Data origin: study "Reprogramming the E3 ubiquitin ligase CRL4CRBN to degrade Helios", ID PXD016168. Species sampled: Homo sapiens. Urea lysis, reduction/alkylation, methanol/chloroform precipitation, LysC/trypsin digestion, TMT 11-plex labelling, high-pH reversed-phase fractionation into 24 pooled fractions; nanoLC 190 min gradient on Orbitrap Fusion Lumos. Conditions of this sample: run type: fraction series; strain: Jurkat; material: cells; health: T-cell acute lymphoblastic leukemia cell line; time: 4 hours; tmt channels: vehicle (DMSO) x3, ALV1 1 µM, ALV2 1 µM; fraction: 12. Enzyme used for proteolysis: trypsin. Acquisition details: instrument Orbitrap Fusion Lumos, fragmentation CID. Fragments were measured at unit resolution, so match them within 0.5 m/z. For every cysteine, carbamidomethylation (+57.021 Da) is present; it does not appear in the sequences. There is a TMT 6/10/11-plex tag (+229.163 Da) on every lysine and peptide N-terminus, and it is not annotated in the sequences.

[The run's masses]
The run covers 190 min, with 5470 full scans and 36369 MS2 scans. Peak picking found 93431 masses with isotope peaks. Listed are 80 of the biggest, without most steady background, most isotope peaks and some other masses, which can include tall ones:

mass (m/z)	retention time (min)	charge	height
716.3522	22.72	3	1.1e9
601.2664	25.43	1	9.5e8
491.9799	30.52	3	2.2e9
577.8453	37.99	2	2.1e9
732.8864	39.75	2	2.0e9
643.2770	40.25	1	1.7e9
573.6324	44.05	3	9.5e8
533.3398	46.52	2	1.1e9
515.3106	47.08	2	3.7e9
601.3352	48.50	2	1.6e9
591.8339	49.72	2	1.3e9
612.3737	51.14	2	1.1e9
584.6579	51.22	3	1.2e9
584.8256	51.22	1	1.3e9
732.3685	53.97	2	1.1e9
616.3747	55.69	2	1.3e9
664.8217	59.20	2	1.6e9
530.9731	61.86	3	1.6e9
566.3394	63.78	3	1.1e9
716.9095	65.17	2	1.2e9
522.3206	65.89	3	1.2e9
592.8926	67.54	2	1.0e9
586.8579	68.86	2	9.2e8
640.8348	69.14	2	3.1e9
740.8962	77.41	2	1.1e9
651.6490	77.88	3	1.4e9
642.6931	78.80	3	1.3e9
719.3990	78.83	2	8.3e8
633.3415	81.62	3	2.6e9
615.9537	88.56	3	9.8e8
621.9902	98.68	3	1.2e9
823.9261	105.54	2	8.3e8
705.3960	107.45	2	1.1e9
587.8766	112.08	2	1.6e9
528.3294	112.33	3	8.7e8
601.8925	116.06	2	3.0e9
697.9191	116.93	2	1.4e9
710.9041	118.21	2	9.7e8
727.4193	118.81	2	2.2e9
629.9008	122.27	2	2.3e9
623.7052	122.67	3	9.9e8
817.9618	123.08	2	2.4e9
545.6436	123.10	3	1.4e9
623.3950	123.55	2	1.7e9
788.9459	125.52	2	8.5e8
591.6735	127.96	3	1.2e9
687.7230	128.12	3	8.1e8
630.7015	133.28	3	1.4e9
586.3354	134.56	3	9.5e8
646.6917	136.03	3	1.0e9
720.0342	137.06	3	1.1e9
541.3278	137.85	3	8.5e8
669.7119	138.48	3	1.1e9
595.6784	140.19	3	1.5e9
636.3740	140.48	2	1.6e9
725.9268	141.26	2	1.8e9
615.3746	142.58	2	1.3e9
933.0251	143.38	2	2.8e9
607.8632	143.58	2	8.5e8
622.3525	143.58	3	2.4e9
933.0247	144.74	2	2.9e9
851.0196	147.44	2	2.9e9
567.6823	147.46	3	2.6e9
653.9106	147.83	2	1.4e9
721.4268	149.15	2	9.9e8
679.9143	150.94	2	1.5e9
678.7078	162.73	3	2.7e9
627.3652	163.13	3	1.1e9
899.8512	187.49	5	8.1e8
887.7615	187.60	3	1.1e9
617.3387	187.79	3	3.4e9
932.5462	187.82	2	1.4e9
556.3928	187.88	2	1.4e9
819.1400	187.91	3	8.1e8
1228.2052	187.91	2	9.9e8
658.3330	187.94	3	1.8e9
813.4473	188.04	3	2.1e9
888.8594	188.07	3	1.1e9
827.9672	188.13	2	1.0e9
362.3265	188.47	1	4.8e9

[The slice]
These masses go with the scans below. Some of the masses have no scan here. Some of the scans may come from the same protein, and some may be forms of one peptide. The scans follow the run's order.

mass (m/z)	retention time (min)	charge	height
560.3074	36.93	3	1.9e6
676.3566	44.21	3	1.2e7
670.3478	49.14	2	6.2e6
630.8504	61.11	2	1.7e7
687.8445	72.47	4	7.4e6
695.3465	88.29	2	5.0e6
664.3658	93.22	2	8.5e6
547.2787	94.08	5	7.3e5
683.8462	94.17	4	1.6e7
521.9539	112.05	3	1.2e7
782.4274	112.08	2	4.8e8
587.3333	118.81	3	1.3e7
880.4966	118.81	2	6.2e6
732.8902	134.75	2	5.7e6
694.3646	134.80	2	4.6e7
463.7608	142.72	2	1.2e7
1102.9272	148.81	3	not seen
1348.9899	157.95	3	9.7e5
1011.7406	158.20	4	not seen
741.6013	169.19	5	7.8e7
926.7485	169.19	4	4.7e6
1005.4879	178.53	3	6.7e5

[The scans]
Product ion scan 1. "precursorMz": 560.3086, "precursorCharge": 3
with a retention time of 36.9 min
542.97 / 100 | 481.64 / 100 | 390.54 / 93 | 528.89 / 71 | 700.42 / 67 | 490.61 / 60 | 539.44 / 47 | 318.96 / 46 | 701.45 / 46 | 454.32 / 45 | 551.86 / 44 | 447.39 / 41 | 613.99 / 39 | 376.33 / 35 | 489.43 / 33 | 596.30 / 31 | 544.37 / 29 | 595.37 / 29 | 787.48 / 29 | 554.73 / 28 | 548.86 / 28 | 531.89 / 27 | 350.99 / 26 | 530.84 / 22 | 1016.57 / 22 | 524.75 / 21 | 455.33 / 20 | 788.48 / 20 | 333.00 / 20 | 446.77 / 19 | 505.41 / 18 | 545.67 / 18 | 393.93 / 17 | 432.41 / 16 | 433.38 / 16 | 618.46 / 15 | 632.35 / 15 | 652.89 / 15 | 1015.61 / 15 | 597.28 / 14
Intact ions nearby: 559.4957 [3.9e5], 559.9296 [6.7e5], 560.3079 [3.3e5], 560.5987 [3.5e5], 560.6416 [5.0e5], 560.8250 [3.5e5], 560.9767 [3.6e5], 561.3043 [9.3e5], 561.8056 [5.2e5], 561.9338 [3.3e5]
Possible identities:
1) SHPLDLSPNVQSR 95%
Peak annotations: y4 (489.43), y6 (700.42), y6(2+) (350.99), y7 (787.48), y9 (1015.61), b2 (454.32), b4(2+) (333.00), b5(2+) (390.54), b6(2+) (446.77), b7(2+) (490.61), b9(2+) (596.30), parent-18(3+) (554.73)

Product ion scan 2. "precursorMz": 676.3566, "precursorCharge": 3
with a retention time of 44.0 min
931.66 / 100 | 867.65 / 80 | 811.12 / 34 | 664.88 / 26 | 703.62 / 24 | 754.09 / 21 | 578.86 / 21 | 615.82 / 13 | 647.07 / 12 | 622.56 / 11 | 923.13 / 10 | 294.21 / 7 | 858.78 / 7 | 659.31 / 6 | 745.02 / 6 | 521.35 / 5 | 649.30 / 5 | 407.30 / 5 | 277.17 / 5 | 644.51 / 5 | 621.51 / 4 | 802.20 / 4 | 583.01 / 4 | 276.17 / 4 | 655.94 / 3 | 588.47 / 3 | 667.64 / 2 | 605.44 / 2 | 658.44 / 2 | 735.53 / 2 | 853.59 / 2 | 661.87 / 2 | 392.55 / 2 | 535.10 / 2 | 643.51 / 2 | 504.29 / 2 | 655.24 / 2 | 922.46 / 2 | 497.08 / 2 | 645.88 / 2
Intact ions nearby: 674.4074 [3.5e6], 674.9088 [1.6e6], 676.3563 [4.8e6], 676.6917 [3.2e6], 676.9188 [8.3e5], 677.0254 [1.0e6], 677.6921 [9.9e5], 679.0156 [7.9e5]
Possible identities:
1) QTIAHQQQQLTNLQM[+15.9949] 99%
Peak annotations: y2 (294.21), y3 (407.30), y4 (521.35), y5 (622.56), y6 (735.53), b4 (643.51), b8(2+) (583.01), b9(2+) (647.07), b10(2+) (703.62), b11(2+) (754.09), b12(2+) (811.12), b13(2+) (867.65), b14(2+) (931.66), y2-18 (276.17), y2-17 (277.17), y5-17 (605.44), b11-18(2+) (745.02), b12-18(2+) (802.20)

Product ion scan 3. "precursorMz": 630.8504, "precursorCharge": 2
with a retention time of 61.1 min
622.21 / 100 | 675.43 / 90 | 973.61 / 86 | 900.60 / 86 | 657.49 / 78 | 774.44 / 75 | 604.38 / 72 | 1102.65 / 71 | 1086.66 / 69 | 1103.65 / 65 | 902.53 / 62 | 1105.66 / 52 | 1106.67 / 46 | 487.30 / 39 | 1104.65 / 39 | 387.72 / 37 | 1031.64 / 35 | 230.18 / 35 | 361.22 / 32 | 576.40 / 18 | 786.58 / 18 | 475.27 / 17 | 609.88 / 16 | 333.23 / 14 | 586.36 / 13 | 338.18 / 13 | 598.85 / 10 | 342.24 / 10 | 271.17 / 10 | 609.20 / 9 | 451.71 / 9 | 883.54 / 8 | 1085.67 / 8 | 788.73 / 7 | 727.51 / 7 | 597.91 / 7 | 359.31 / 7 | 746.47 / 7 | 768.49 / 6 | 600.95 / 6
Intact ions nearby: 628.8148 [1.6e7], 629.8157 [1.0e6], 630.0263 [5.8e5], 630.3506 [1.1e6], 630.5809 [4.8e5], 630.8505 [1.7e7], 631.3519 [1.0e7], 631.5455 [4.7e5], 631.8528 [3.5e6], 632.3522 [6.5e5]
Possible identities:
1) MNEAVQALR 99%
Peak annotations: y3 (359.31), y4 (487.30), y6 (657.49), y7 (786.58), y8 (900.60), b1 (361.22), b2 (475.27), b3 (604.38), b4 (675.43), b5 (774.44), b6 (902.53), b7 (973.61), b8 (1086.66), y2-17 (271.17), y3-17 (342.24), y7-18 (768.49), y8-17 (883.54), a1 (333.23), a3 (576.40), a5 (746.47), b3-18 or y5 (586.36), parent-18(2+) (622.21)

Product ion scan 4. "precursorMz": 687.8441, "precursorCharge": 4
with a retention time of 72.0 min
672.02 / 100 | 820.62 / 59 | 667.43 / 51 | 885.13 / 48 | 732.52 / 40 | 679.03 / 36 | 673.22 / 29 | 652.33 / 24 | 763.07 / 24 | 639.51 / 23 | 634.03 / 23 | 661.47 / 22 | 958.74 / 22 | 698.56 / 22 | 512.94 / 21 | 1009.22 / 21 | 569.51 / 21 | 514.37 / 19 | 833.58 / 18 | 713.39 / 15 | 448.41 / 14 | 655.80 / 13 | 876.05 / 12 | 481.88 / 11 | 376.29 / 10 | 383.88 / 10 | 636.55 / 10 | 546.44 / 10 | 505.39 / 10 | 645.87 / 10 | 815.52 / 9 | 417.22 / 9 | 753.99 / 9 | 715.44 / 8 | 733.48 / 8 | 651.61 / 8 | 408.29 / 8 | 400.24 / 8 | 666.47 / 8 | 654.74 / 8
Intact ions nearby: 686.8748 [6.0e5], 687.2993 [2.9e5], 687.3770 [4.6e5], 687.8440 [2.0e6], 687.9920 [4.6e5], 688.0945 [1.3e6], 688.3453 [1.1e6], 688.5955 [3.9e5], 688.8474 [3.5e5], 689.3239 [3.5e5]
Possible identities:
1) VANFATM[+15.9949]EDEEELEERPHK 99%
Peak annotations: y1 (376.29), y4(2+) (383.88), y5(2+) (448.41), y6(2+) (512.94), y7(2+) (569.51), y9(2+) (698.56), y10(2+) (763.07), y11(2+) (820.62), y12(2+) (885.13), y13(2+) (958.74), y14(2+) (1009.22), b2 (400.24), b3 (514.37), b4 (661.47), b5 (732.52), b6 (833.58), y10-18(2+) (753.99), b5-17 (715.44), b6-18 (815.52), b5 isotope (733.48)

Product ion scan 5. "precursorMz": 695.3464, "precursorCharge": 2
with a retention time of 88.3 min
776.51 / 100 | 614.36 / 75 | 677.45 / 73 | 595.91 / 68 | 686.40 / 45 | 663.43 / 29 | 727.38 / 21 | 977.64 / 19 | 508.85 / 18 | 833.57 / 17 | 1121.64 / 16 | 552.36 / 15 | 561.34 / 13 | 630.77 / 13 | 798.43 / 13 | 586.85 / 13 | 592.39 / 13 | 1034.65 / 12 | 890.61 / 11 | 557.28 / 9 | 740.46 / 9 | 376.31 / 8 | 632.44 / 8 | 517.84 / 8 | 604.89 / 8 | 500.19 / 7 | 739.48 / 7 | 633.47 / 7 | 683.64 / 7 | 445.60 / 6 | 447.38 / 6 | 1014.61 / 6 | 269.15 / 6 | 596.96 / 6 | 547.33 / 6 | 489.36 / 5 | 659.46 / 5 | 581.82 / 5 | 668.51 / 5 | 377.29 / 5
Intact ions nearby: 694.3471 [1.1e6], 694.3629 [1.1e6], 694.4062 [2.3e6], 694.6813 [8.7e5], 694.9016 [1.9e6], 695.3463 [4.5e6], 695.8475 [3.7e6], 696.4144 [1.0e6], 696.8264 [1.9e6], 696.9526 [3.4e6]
Possible identities:
1) QSFAIGGSGSSY 99%
Peak annotations: y2 (269.15), y5 (500.19), y6 (557.28), y7 (614.36), y8 (727.38), y9 (798.43), b3 (592.39), b4 (663.43), b5 (776.51), b6 (833.57), b7 (890.61), b8 (977.64), b9 (1034.65), b10 (1121.64), y11-18 (1014.61), parent-18(2+) (686.40)

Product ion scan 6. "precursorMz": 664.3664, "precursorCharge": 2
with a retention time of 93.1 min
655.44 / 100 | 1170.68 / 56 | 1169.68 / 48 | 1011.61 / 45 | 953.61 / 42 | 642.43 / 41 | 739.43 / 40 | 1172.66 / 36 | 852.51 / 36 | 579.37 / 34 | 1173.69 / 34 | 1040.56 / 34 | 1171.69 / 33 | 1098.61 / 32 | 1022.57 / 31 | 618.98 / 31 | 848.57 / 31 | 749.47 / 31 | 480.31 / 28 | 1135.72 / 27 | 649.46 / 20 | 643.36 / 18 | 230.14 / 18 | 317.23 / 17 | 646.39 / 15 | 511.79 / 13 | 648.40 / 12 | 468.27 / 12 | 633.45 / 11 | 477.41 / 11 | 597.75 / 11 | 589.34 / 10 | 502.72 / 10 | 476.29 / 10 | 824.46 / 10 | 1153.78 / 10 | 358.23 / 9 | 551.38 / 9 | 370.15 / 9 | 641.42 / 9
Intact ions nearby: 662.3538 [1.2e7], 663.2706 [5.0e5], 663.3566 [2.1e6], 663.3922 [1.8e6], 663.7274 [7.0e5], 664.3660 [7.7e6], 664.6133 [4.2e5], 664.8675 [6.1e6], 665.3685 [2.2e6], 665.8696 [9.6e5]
Possible identities:
1) SYVCLTSLR 99%
Peak annotations: y4 (476.29), y5 (589.34), y6 (749.47), y7 (848.57), y8 (1011.61), b1 (317.23), b2 (480.31), b3 (579.37), b4 (739.43), b5 (852.51), b6 (953.61), b7 (1040.56), b8 (1153.78), y3-17 (358.23), b7-18 (1022.57), b8-18 (1135.72), a3 (551.38), a5 (824.46), parent-18(2+) (655.44)

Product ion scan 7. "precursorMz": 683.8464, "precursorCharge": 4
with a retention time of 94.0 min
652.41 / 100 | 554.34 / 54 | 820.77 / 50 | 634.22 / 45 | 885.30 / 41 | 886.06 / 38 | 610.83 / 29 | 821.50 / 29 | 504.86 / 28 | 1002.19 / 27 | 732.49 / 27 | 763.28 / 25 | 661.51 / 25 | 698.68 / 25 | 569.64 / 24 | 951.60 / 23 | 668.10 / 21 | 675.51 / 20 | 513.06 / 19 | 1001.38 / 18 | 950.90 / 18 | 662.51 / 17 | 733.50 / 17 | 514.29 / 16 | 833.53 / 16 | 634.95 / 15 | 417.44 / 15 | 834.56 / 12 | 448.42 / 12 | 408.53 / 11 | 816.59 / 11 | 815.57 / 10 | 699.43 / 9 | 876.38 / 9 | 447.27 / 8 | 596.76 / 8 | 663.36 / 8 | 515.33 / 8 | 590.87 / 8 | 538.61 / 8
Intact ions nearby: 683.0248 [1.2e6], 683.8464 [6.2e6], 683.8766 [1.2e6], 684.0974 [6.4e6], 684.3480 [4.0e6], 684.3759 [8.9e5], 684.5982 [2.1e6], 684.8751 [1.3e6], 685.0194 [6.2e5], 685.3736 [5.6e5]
Relative to scan 4, the neutral mass is about 15.99 Da lighter. Recurring here: scan 4's b5, b6, y5(2+), y7(2+), y9(2+), y10(2+), y11(2+) and y12(2+). Moved by the same mass, divided by the ion's charge: scan 4's y13(2+) to 950.90, y14(2+) to 1001.38.
Possible identities:
1) VANFATMEDEEELEERPHK 99%
Peak annotations: y5(2+) (448.42), y7(2+) (569.64), y9(2+) (698.68), y10(2+) (763.28), y11(2+) (820.77), y12(2+) (885.30), y13(2+) (950.90), y14(2+) (1001.38), b4 (661.51), b5 (732.49), b6 (833.53), b6-18 (815.57), b6-17 (816.59), y13(3+) or y8(2+) (634.22), b5 isotope (733.50)

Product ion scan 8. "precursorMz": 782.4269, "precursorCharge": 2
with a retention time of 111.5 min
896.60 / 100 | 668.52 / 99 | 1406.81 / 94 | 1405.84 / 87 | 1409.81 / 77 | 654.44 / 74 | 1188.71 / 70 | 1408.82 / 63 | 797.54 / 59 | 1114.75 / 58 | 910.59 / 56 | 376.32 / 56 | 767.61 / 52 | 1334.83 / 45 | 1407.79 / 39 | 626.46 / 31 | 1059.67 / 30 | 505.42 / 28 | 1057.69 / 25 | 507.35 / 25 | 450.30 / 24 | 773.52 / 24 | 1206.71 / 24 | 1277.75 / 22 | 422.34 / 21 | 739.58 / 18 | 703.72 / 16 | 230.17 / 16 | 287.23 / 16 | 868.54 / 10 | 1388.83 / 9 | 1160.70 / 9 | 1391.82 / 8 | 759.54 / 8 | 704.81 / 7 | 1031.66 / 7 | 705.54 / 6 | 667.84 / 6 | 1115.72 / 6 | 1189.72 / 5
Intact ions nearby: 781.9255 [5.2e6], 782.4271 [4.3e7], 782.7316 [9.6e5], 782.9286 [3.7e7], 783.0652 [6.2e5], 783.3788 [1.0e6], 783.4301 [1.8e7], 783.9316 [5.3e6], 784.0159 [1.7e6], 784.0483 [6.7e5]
Possible identities:
1) GYGFIEYEK 99%
Peak annotations: y1 (376.32), y2 (505.42), y3 (668.52), y4 (797.54), y5 (910.59), y6 (1057.69), y7 (1114.75), y8 (1277.75), b1 (287.23), b2 (450.30), b3 (507.35), b4 (654.44), b5 (767.61), b6 (896.60), b7 (1059.67), b8 (1188.71), a2 (422.34), a5 (739.58), a6 (868.54), a7 (1031.66), a8 (1160.70), parent-18(2+) (773.52), y7 isotope (1115.72), b8 isotope (1189.72)

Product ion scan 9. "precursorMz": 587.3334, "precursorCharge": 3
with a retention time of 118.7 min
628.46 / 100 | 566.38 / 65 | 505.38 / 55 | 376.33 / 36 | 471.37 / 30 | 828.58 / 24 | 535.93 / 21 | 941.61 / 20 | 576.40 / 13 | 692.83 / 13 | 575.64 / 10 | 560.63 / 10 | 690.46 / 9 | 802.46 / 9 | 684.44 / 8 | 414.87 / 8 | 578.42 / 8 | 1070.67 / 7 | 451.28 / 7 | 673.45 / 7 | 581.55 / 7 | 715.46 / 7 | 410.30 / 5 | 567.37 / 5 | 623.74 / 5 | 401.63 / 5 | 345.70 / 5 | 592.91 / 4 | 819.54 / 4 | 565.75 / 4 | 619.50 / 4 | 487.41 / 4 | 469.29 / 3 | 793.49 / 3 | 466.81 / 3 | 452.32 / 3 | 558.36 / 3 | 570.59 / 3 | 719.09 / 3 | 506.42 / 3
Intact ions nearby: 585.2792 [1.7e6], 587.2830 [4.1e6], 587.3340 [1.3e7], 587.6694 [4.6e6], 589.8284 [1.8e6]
Possible identities:
1) LENELLENAEK 99%
Peak annotations: y1 (376.33), y2 (505.38), y3 (576.40), y4 (690.46), y5 (819.54), y5(2+) (410.30), y6(2+) (466.81), b4 (715.46), b5 (828.58), b5(2+) (414.87), b6 (941.61), b6(2+) (471.37), b7 (1070.67), b7(2+) (535.93), b8(2+) (592.91), b9(2+) (628.46), b10(2+) (692.83), y2-18 (487.41), y4-17 (673.45), y5-17 (802.46), b9-18(2+) (619.50), y2 isotope (506.42)

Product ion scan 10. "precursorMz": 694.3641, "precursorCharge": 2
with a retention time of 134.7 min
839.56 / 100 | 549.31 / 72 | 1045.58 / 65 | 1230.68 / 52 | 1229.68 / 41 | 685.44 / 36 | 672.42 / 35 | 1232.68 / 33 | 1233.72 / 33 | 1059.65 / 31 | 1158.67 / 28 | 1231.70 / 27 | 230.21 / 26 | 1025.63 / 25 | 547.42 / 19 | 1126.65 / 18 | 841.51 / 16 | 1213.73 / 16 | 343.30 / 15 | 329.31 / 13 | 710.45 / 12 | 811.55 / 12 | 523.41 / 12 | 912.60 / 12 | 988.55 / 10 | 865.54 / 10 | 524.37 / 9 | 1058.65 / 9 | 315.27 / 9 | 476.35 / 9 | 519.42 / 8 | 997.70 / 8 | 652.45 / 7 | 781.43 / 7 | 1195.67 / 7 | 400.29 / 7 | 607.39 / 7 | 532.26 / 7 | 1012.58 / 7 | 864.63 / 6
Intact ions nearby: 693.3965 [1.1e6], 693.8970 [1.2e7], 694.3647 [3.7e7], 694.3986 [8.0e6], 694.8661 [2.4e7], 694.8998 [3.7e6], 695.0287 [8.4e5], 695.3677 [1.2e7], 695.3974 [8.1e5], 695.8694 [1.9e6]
Possible identities:
1) LGFYEWTSR 99%
Peak annotations: y4 (549.31), y6 (841.51), y7 (988.55), y8 (1045.58), y8(2+) (523.41), b1 (343.30), b2 (400.29), b3 (547.42), b4 (710.45), b5 (839.56), b6 (1025.63), b7 (1126.65), b8 (1213.73), y4-17 (532.26), b8-18 (1195.67), a1 (315.27), a3 (519.42), a5 (811.55), a6 (997.70), parent-18(2+) (685.44)

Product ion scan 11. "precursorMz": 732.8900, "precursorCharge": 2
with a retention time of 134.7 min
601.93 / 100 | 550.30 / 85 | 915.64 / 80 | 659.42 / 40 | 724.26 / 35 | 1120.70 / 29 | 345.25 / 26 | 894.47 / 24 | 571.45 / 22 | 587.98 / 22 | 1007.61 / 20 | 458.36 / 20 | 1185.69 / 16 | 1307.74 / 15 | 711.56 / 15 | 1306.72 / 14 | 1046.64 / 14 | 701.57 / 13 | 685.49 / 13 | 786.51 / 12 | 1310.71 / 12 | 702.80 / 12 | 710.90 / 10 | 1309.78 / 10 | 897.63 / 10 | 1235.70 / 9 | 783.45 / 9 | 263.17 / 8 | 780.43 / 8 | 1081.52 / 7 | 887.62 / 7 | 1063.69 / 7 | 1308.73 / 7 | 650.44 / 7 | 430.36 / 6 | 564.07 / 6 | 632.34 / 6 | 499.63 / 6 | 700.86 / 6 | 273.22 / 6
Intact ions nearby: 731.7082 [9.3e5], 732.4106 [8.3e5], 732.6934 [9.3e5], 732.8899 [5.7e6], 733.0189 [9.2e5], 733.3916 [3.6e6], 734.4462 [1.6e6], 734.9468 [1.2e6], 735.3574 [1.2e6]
Possible identities:
1) DLINTEMRPF 99%
Peak annotations: y2 (263.17), y4 (550.30), y6 (780.43), y7 (894.47), y8 (1007.61), y9 (1120.70), b1 (345.25), b2 (458.36), b3 (571.45), b4 (685.49), b5 (786.51), b6 (915.64), b7 (1046.64), b8(2+) (601.93), b9(2+) (650.44), b6-18 (897.63), b8-17 (1185.69), a2 (430.36), a6 (887.62), parent-18(2+) (724.26)

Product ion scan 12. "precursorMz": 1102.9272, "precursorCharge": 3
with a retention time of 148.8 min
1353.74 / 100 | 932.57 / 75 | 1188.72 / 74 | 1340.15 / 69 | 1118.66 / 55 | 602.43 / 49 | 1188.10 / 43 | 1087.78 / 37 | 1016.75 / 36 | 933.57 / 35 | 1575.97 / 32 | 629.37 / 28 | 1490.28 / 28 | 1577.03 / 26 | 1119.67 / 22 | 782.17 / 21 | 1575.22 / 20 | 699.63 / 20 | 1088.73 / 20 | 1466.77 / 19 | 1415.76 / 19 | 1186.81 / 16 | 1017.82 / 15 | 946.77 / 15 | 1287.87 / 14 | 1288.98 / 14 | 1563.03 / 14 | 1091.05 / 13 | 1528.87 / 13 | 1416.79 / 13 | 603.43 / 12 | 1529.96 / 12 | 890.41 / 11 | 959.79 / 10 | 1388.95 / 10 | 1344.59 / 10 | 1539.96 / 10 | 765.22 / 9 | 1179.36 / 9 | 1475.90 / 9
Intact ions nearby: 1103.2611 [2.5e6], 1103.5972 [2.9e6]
Possible identities:
1) VGAGDTSDWPTVLSESSTTVAGKPEK 99%
Peak annotations: y3 (602.43), y4 (959.79), y5 (1016.75), y6 (1087.78), y7 (1186.81), y8 (1287.87), y9 (1388.95), y10 (1475.90), y11 (1563.03), y11(2+) (782.17), y13(2+) (890.41), y14(2+) (946.77), y18(2+) (1188.10), y21(2+) (1340.15), b5 (629.37), b8 (932.57), b9 (1118.66), b12 (1415.76), b13 (1528.87), b13(2+) (765.22), y18-18(2+) (1179.36), y3 isotope (603.43), b8 isotope (933.57), y5 isotope (1017.82), y6 isotope (1088.73), b9 isotope (1119.67), y8 isotope (1288.98), b12 isotope (1416.79), b13 isotope (1529.96)

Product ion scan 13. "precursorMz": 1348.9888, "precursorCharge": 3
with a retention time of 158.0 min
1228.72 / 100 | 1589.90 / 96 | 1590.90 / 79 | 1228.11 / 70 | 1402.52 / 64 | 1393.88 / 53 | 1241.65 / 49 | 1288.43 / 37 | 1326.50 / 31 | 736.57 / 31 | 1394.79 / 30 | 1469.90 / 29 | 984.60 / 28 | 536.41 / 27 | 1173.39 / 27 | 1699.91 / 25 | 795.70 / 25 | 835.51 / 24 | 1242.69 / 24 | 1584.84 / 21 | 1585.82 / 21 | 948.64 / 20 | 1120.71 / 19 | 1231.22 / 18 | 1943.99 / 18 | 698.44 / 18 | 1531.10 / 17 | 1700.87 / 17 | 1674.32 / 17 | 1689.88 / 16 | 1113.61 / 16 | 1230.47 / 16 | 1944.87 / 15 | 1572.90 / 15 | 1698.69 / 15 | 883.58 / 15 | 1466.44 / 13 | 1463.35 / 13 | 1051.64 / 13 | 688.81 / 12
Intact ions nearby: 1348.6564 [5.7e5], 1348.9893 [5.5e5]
Possible identities:
1) SQGPVHITAGSEPVPIGEDEDDDLDQETFSICK with an M+1 precursor 98%
Peak annotations: y2 (536.41), y4 (736.57), y5 (883.58), y6 (984.60), y7 (1113.61), y8 (1241.65), y10 (1469.90), y11 (1584.84), y12 (1699.91), y14 (1943.99), y19(2+) (1228.11), y21(2+) (1326.50), b5 (698.44), b6 (835.51), b7 (948.64), b9 (1120.71), b12 (1393.88), b14 (1589.90), b14(2+) (795.70), b21(2+) (1173.39), b22(2+) (1230.47), b23(2+) (1288.43), b25(2+) (1402.52), b26(2+) (1466.44), b27(2+) (1531.10), b30(2+) (1698.69), y8 isotope (1242.69), b12 isotope (1394.79), y11 isotope (1585.82), b14 isotope (1590.90), y12 isotope (1700.87), y14 isotope (1944.87)

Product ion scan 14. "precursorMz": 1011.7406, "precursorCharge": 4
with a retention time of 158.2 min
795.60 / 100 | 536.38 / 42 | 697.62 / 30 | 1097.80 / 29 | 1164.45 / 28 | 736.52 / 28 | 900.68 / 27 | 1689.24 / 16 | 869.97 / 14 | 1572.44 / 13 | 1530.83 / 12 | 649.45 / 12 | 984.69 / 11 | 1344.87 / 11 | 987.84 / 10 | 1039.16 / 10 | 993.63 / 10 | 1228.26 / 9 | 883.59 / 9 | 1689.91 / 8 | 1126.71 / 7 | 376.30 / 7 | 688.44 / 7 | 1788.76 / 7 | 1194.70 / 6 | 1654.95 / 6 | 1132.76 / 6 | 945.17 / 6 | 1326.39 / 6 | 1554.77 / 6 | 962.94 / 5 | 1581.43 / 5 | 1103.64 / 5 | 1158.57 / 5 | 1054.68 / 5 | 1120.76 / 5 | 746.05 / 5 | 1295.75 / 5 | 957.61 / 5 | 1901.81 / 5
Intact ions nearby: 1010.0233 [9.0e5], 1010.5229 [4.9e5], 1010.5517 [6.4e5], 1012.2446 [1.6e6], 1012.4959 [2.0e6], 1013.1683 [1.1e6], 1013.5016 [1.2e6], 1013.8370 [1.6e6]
Possible identities:
1) SQGPVHITAGSEPVPIGEDEDDDLDQETFSICK 90%
Peak annotations: y1 (376.30), y2 (536.38), y3 (649.45), y4 (736.52), y5 (883.59), y6 (984.69), y19(2+) (1228.26), y21(2+) (1326.39), b9 (1120.76), b12(2+) (697.62), b13(2+) (746.05), b14(2+) (795.60), b16(2+) (900.68), b18(2+) (993.63), b24(2+) (1344.87), b27(2+) (1530.83), b28(2+) (1581.43), b29(2+) (1654.95), b9-17 (1103.64), b28-18(2+) (1572.44), b30-18(2+) (1689.24), b21-18(2+) or b21-17(2+) (1164.45)

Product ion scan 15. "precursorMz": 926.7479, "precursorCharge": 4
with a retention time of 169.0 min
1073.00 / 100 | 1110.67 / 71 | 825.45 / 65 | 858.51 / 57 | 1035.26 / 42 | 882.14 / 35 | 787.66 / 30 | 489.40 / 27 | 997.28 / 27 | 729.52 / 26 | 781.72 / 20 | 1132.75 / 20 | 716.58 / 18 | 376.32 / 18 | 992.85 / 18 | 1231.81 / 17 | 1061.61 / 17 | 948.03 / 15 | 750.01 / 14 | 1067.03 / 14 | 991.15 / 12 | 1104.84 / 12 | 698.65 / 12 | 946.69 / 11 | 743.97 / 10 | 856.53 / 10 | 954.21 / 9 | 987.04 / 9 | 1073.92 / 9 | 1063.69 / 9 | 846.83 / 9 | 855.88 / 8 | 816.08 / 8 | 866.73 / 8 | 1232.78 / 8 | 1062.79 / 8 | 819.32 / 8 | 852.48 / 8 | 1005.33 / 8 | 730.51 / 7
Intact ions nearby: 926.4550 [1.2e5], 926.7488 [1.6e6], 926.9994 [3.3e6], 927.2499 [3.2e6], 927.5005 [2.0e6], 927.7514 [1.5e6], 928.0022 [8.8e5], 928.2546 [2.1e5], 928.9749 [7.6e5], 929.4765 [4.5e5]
Possible identities:
1) TAVIDHHNYDISDLGQHTLIVADTENLLK 99%
Peak annotations: y1 (376.32), y2 (489.40), y4 (716.58), y6 (946.69), y7 (1061.61), y8 (1132.75), y9 (1231.81), y24(3+) (992.85), b5 (729.52), b16(2+) (1005.33), b18(3+) (750.01), b19(3+) (787.66), b20(3+) (825.45), b21(3+) (858.51), b22(3+) (882.14), b24(3+) (954.21), b26(3+) (1035.26), b27(3+) (1073.00), b28(3+) (1110.67), b10(2+) or y4-18 (698.65), b5 isotope (730.51), y7 isotope (1062.79), y9 isotope (1232.78)

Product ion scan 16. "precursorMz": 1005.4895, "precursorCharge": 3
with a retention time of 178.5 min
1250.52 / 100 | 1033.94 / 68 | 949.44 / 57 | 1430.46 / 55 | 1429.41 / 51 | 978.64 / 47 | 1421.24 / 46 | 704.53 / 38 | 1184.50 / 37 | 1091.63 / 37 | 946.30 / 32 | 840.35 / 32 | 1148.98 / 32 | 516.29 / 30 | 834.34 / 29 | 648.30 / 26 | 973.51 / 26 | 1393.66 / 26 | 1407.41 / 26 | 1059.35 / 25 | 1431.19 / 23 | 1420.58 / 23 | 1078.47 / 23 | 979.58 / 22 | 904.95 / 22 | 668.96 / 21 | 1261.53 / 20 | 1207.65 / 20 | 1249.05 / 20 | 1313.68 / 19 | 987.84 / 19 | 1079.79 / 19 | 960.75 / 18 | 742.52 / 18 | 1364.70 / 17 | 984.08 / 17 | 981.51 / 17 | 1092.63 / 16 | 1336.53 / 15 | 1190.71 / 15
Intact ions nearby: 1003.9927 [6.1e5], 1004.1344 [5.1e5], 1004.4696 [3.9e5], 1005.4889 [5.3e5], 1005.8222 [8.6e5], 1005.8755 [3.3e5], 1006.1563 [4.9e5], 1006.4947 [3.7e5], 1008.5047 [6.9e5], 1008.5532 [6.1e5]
Possible identities:
1) CEEGEDEEEAMVVAVIPRPEPMLR 90%
Peak annotations: y4 (516.29), y6 (742.52), y10 (1207.65), y15(2+) (840.35), y18(2+) (1033.94), y21(2+) (1184.50), y22(2+) (1249.05), b3 (648.30), b5 (834.34), b6 (949.44), b7 (1078.47), b9 (1336.53), b9(2+) (668.96), b10 (1407.41), b17(2+) (1059.35), b20(2+) (1250.52), b23(2+) (1420.58), y10-17 (1190.71)

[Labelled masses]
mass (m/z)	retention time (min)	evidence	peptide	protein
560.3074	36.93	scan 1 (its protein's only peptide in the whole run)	SHPLDLSPNVQSR	ASAP1 (rests on one peptide)
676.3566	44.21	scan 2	QTIAHQQQQLTNLQM[+15.9949]	PUF60
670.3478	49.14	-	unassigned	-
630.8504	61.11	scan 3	MNEAVQALR	GMIP
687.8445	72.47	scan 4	VANFATM[+15.9949]EDEEELEERPHK	CHD2
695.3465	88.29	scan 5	QSFAIGGSGSSY	PSMB6
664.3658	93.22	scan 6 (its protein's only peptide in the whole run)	SYVCLTSLR	ZBTB33 (rests on one peptide)
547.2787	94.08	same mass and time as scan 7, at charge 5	VANFATMEDEEELEERPHK	CHD2
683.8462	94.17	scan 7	VANFATMEDEEELEERPHK	CHD2
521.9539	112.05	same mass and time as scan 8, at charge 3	GYGFIEYEK	PUF60
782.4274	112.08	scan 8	GYGFIEYEK	PUF60
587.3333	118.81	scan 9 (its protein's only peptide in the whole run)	LENELLENAEK	NIN (rests on one peptide)
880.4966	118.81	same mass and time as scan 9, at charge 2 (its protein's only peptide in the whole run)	LENELLENAEK	NIN (rests on one peptide)
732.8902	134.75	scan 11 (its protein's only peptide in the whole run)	DLINTEMRPF	SLFN5 (rests on one peptide)
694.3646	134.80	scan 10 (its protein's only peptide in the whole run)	LGFYEWTSR	GLA (rests on one peptide)
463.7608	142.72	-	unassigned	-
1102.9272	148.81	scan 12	VGAGDTSDWPTVLSESSTTVAGKPEK	SPINDOC
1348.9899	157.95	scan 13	SQGPVHITAGSEPVPIGEDEDDDLDQETFSICK with an M+1 precursor	CHD2
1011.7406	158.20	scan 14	SQGPVHITAGSEPVPIGEDEDDDLDQETFSICK	CHD2
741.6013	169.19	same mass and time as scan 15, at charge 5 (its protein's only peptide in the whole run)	TAVIDHHNYDISDLGQHTLIVADTENLLK	DDOST (rests on one peptide)
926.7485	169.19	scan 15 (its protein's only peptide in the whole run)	TAVIDHHNYDISDLGQHTLIVADTENLLK	DDOST (rests on one peptide)
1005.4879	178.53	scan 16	CEEGEDEEEAMVVAVIPRPEPMLR	SPINDOC

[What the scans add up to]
- Scans 2 and 8: 2 peptides of Poly(U)-binding-splicing factor PUF60 (PUF60, Q9UHX1). These scans cover residues 86-100 and 268-276 of its 559 residues.
- Scans 4, 7, 13 and 14: 2 peptides of Chromodomain-helicase-DNA-binding protein 2 (CHD2, O14647). These scans cover residues 1023-1041 and 1441-1473 of its 1828 residues.
- Scans 12 and 16: 2 peptides of Spindlin interactor and repressor of chromatin-binding protein (SPINDOC, Q9BUA3). These scans cover residues 19-42 and 352-377 of its 381 residues.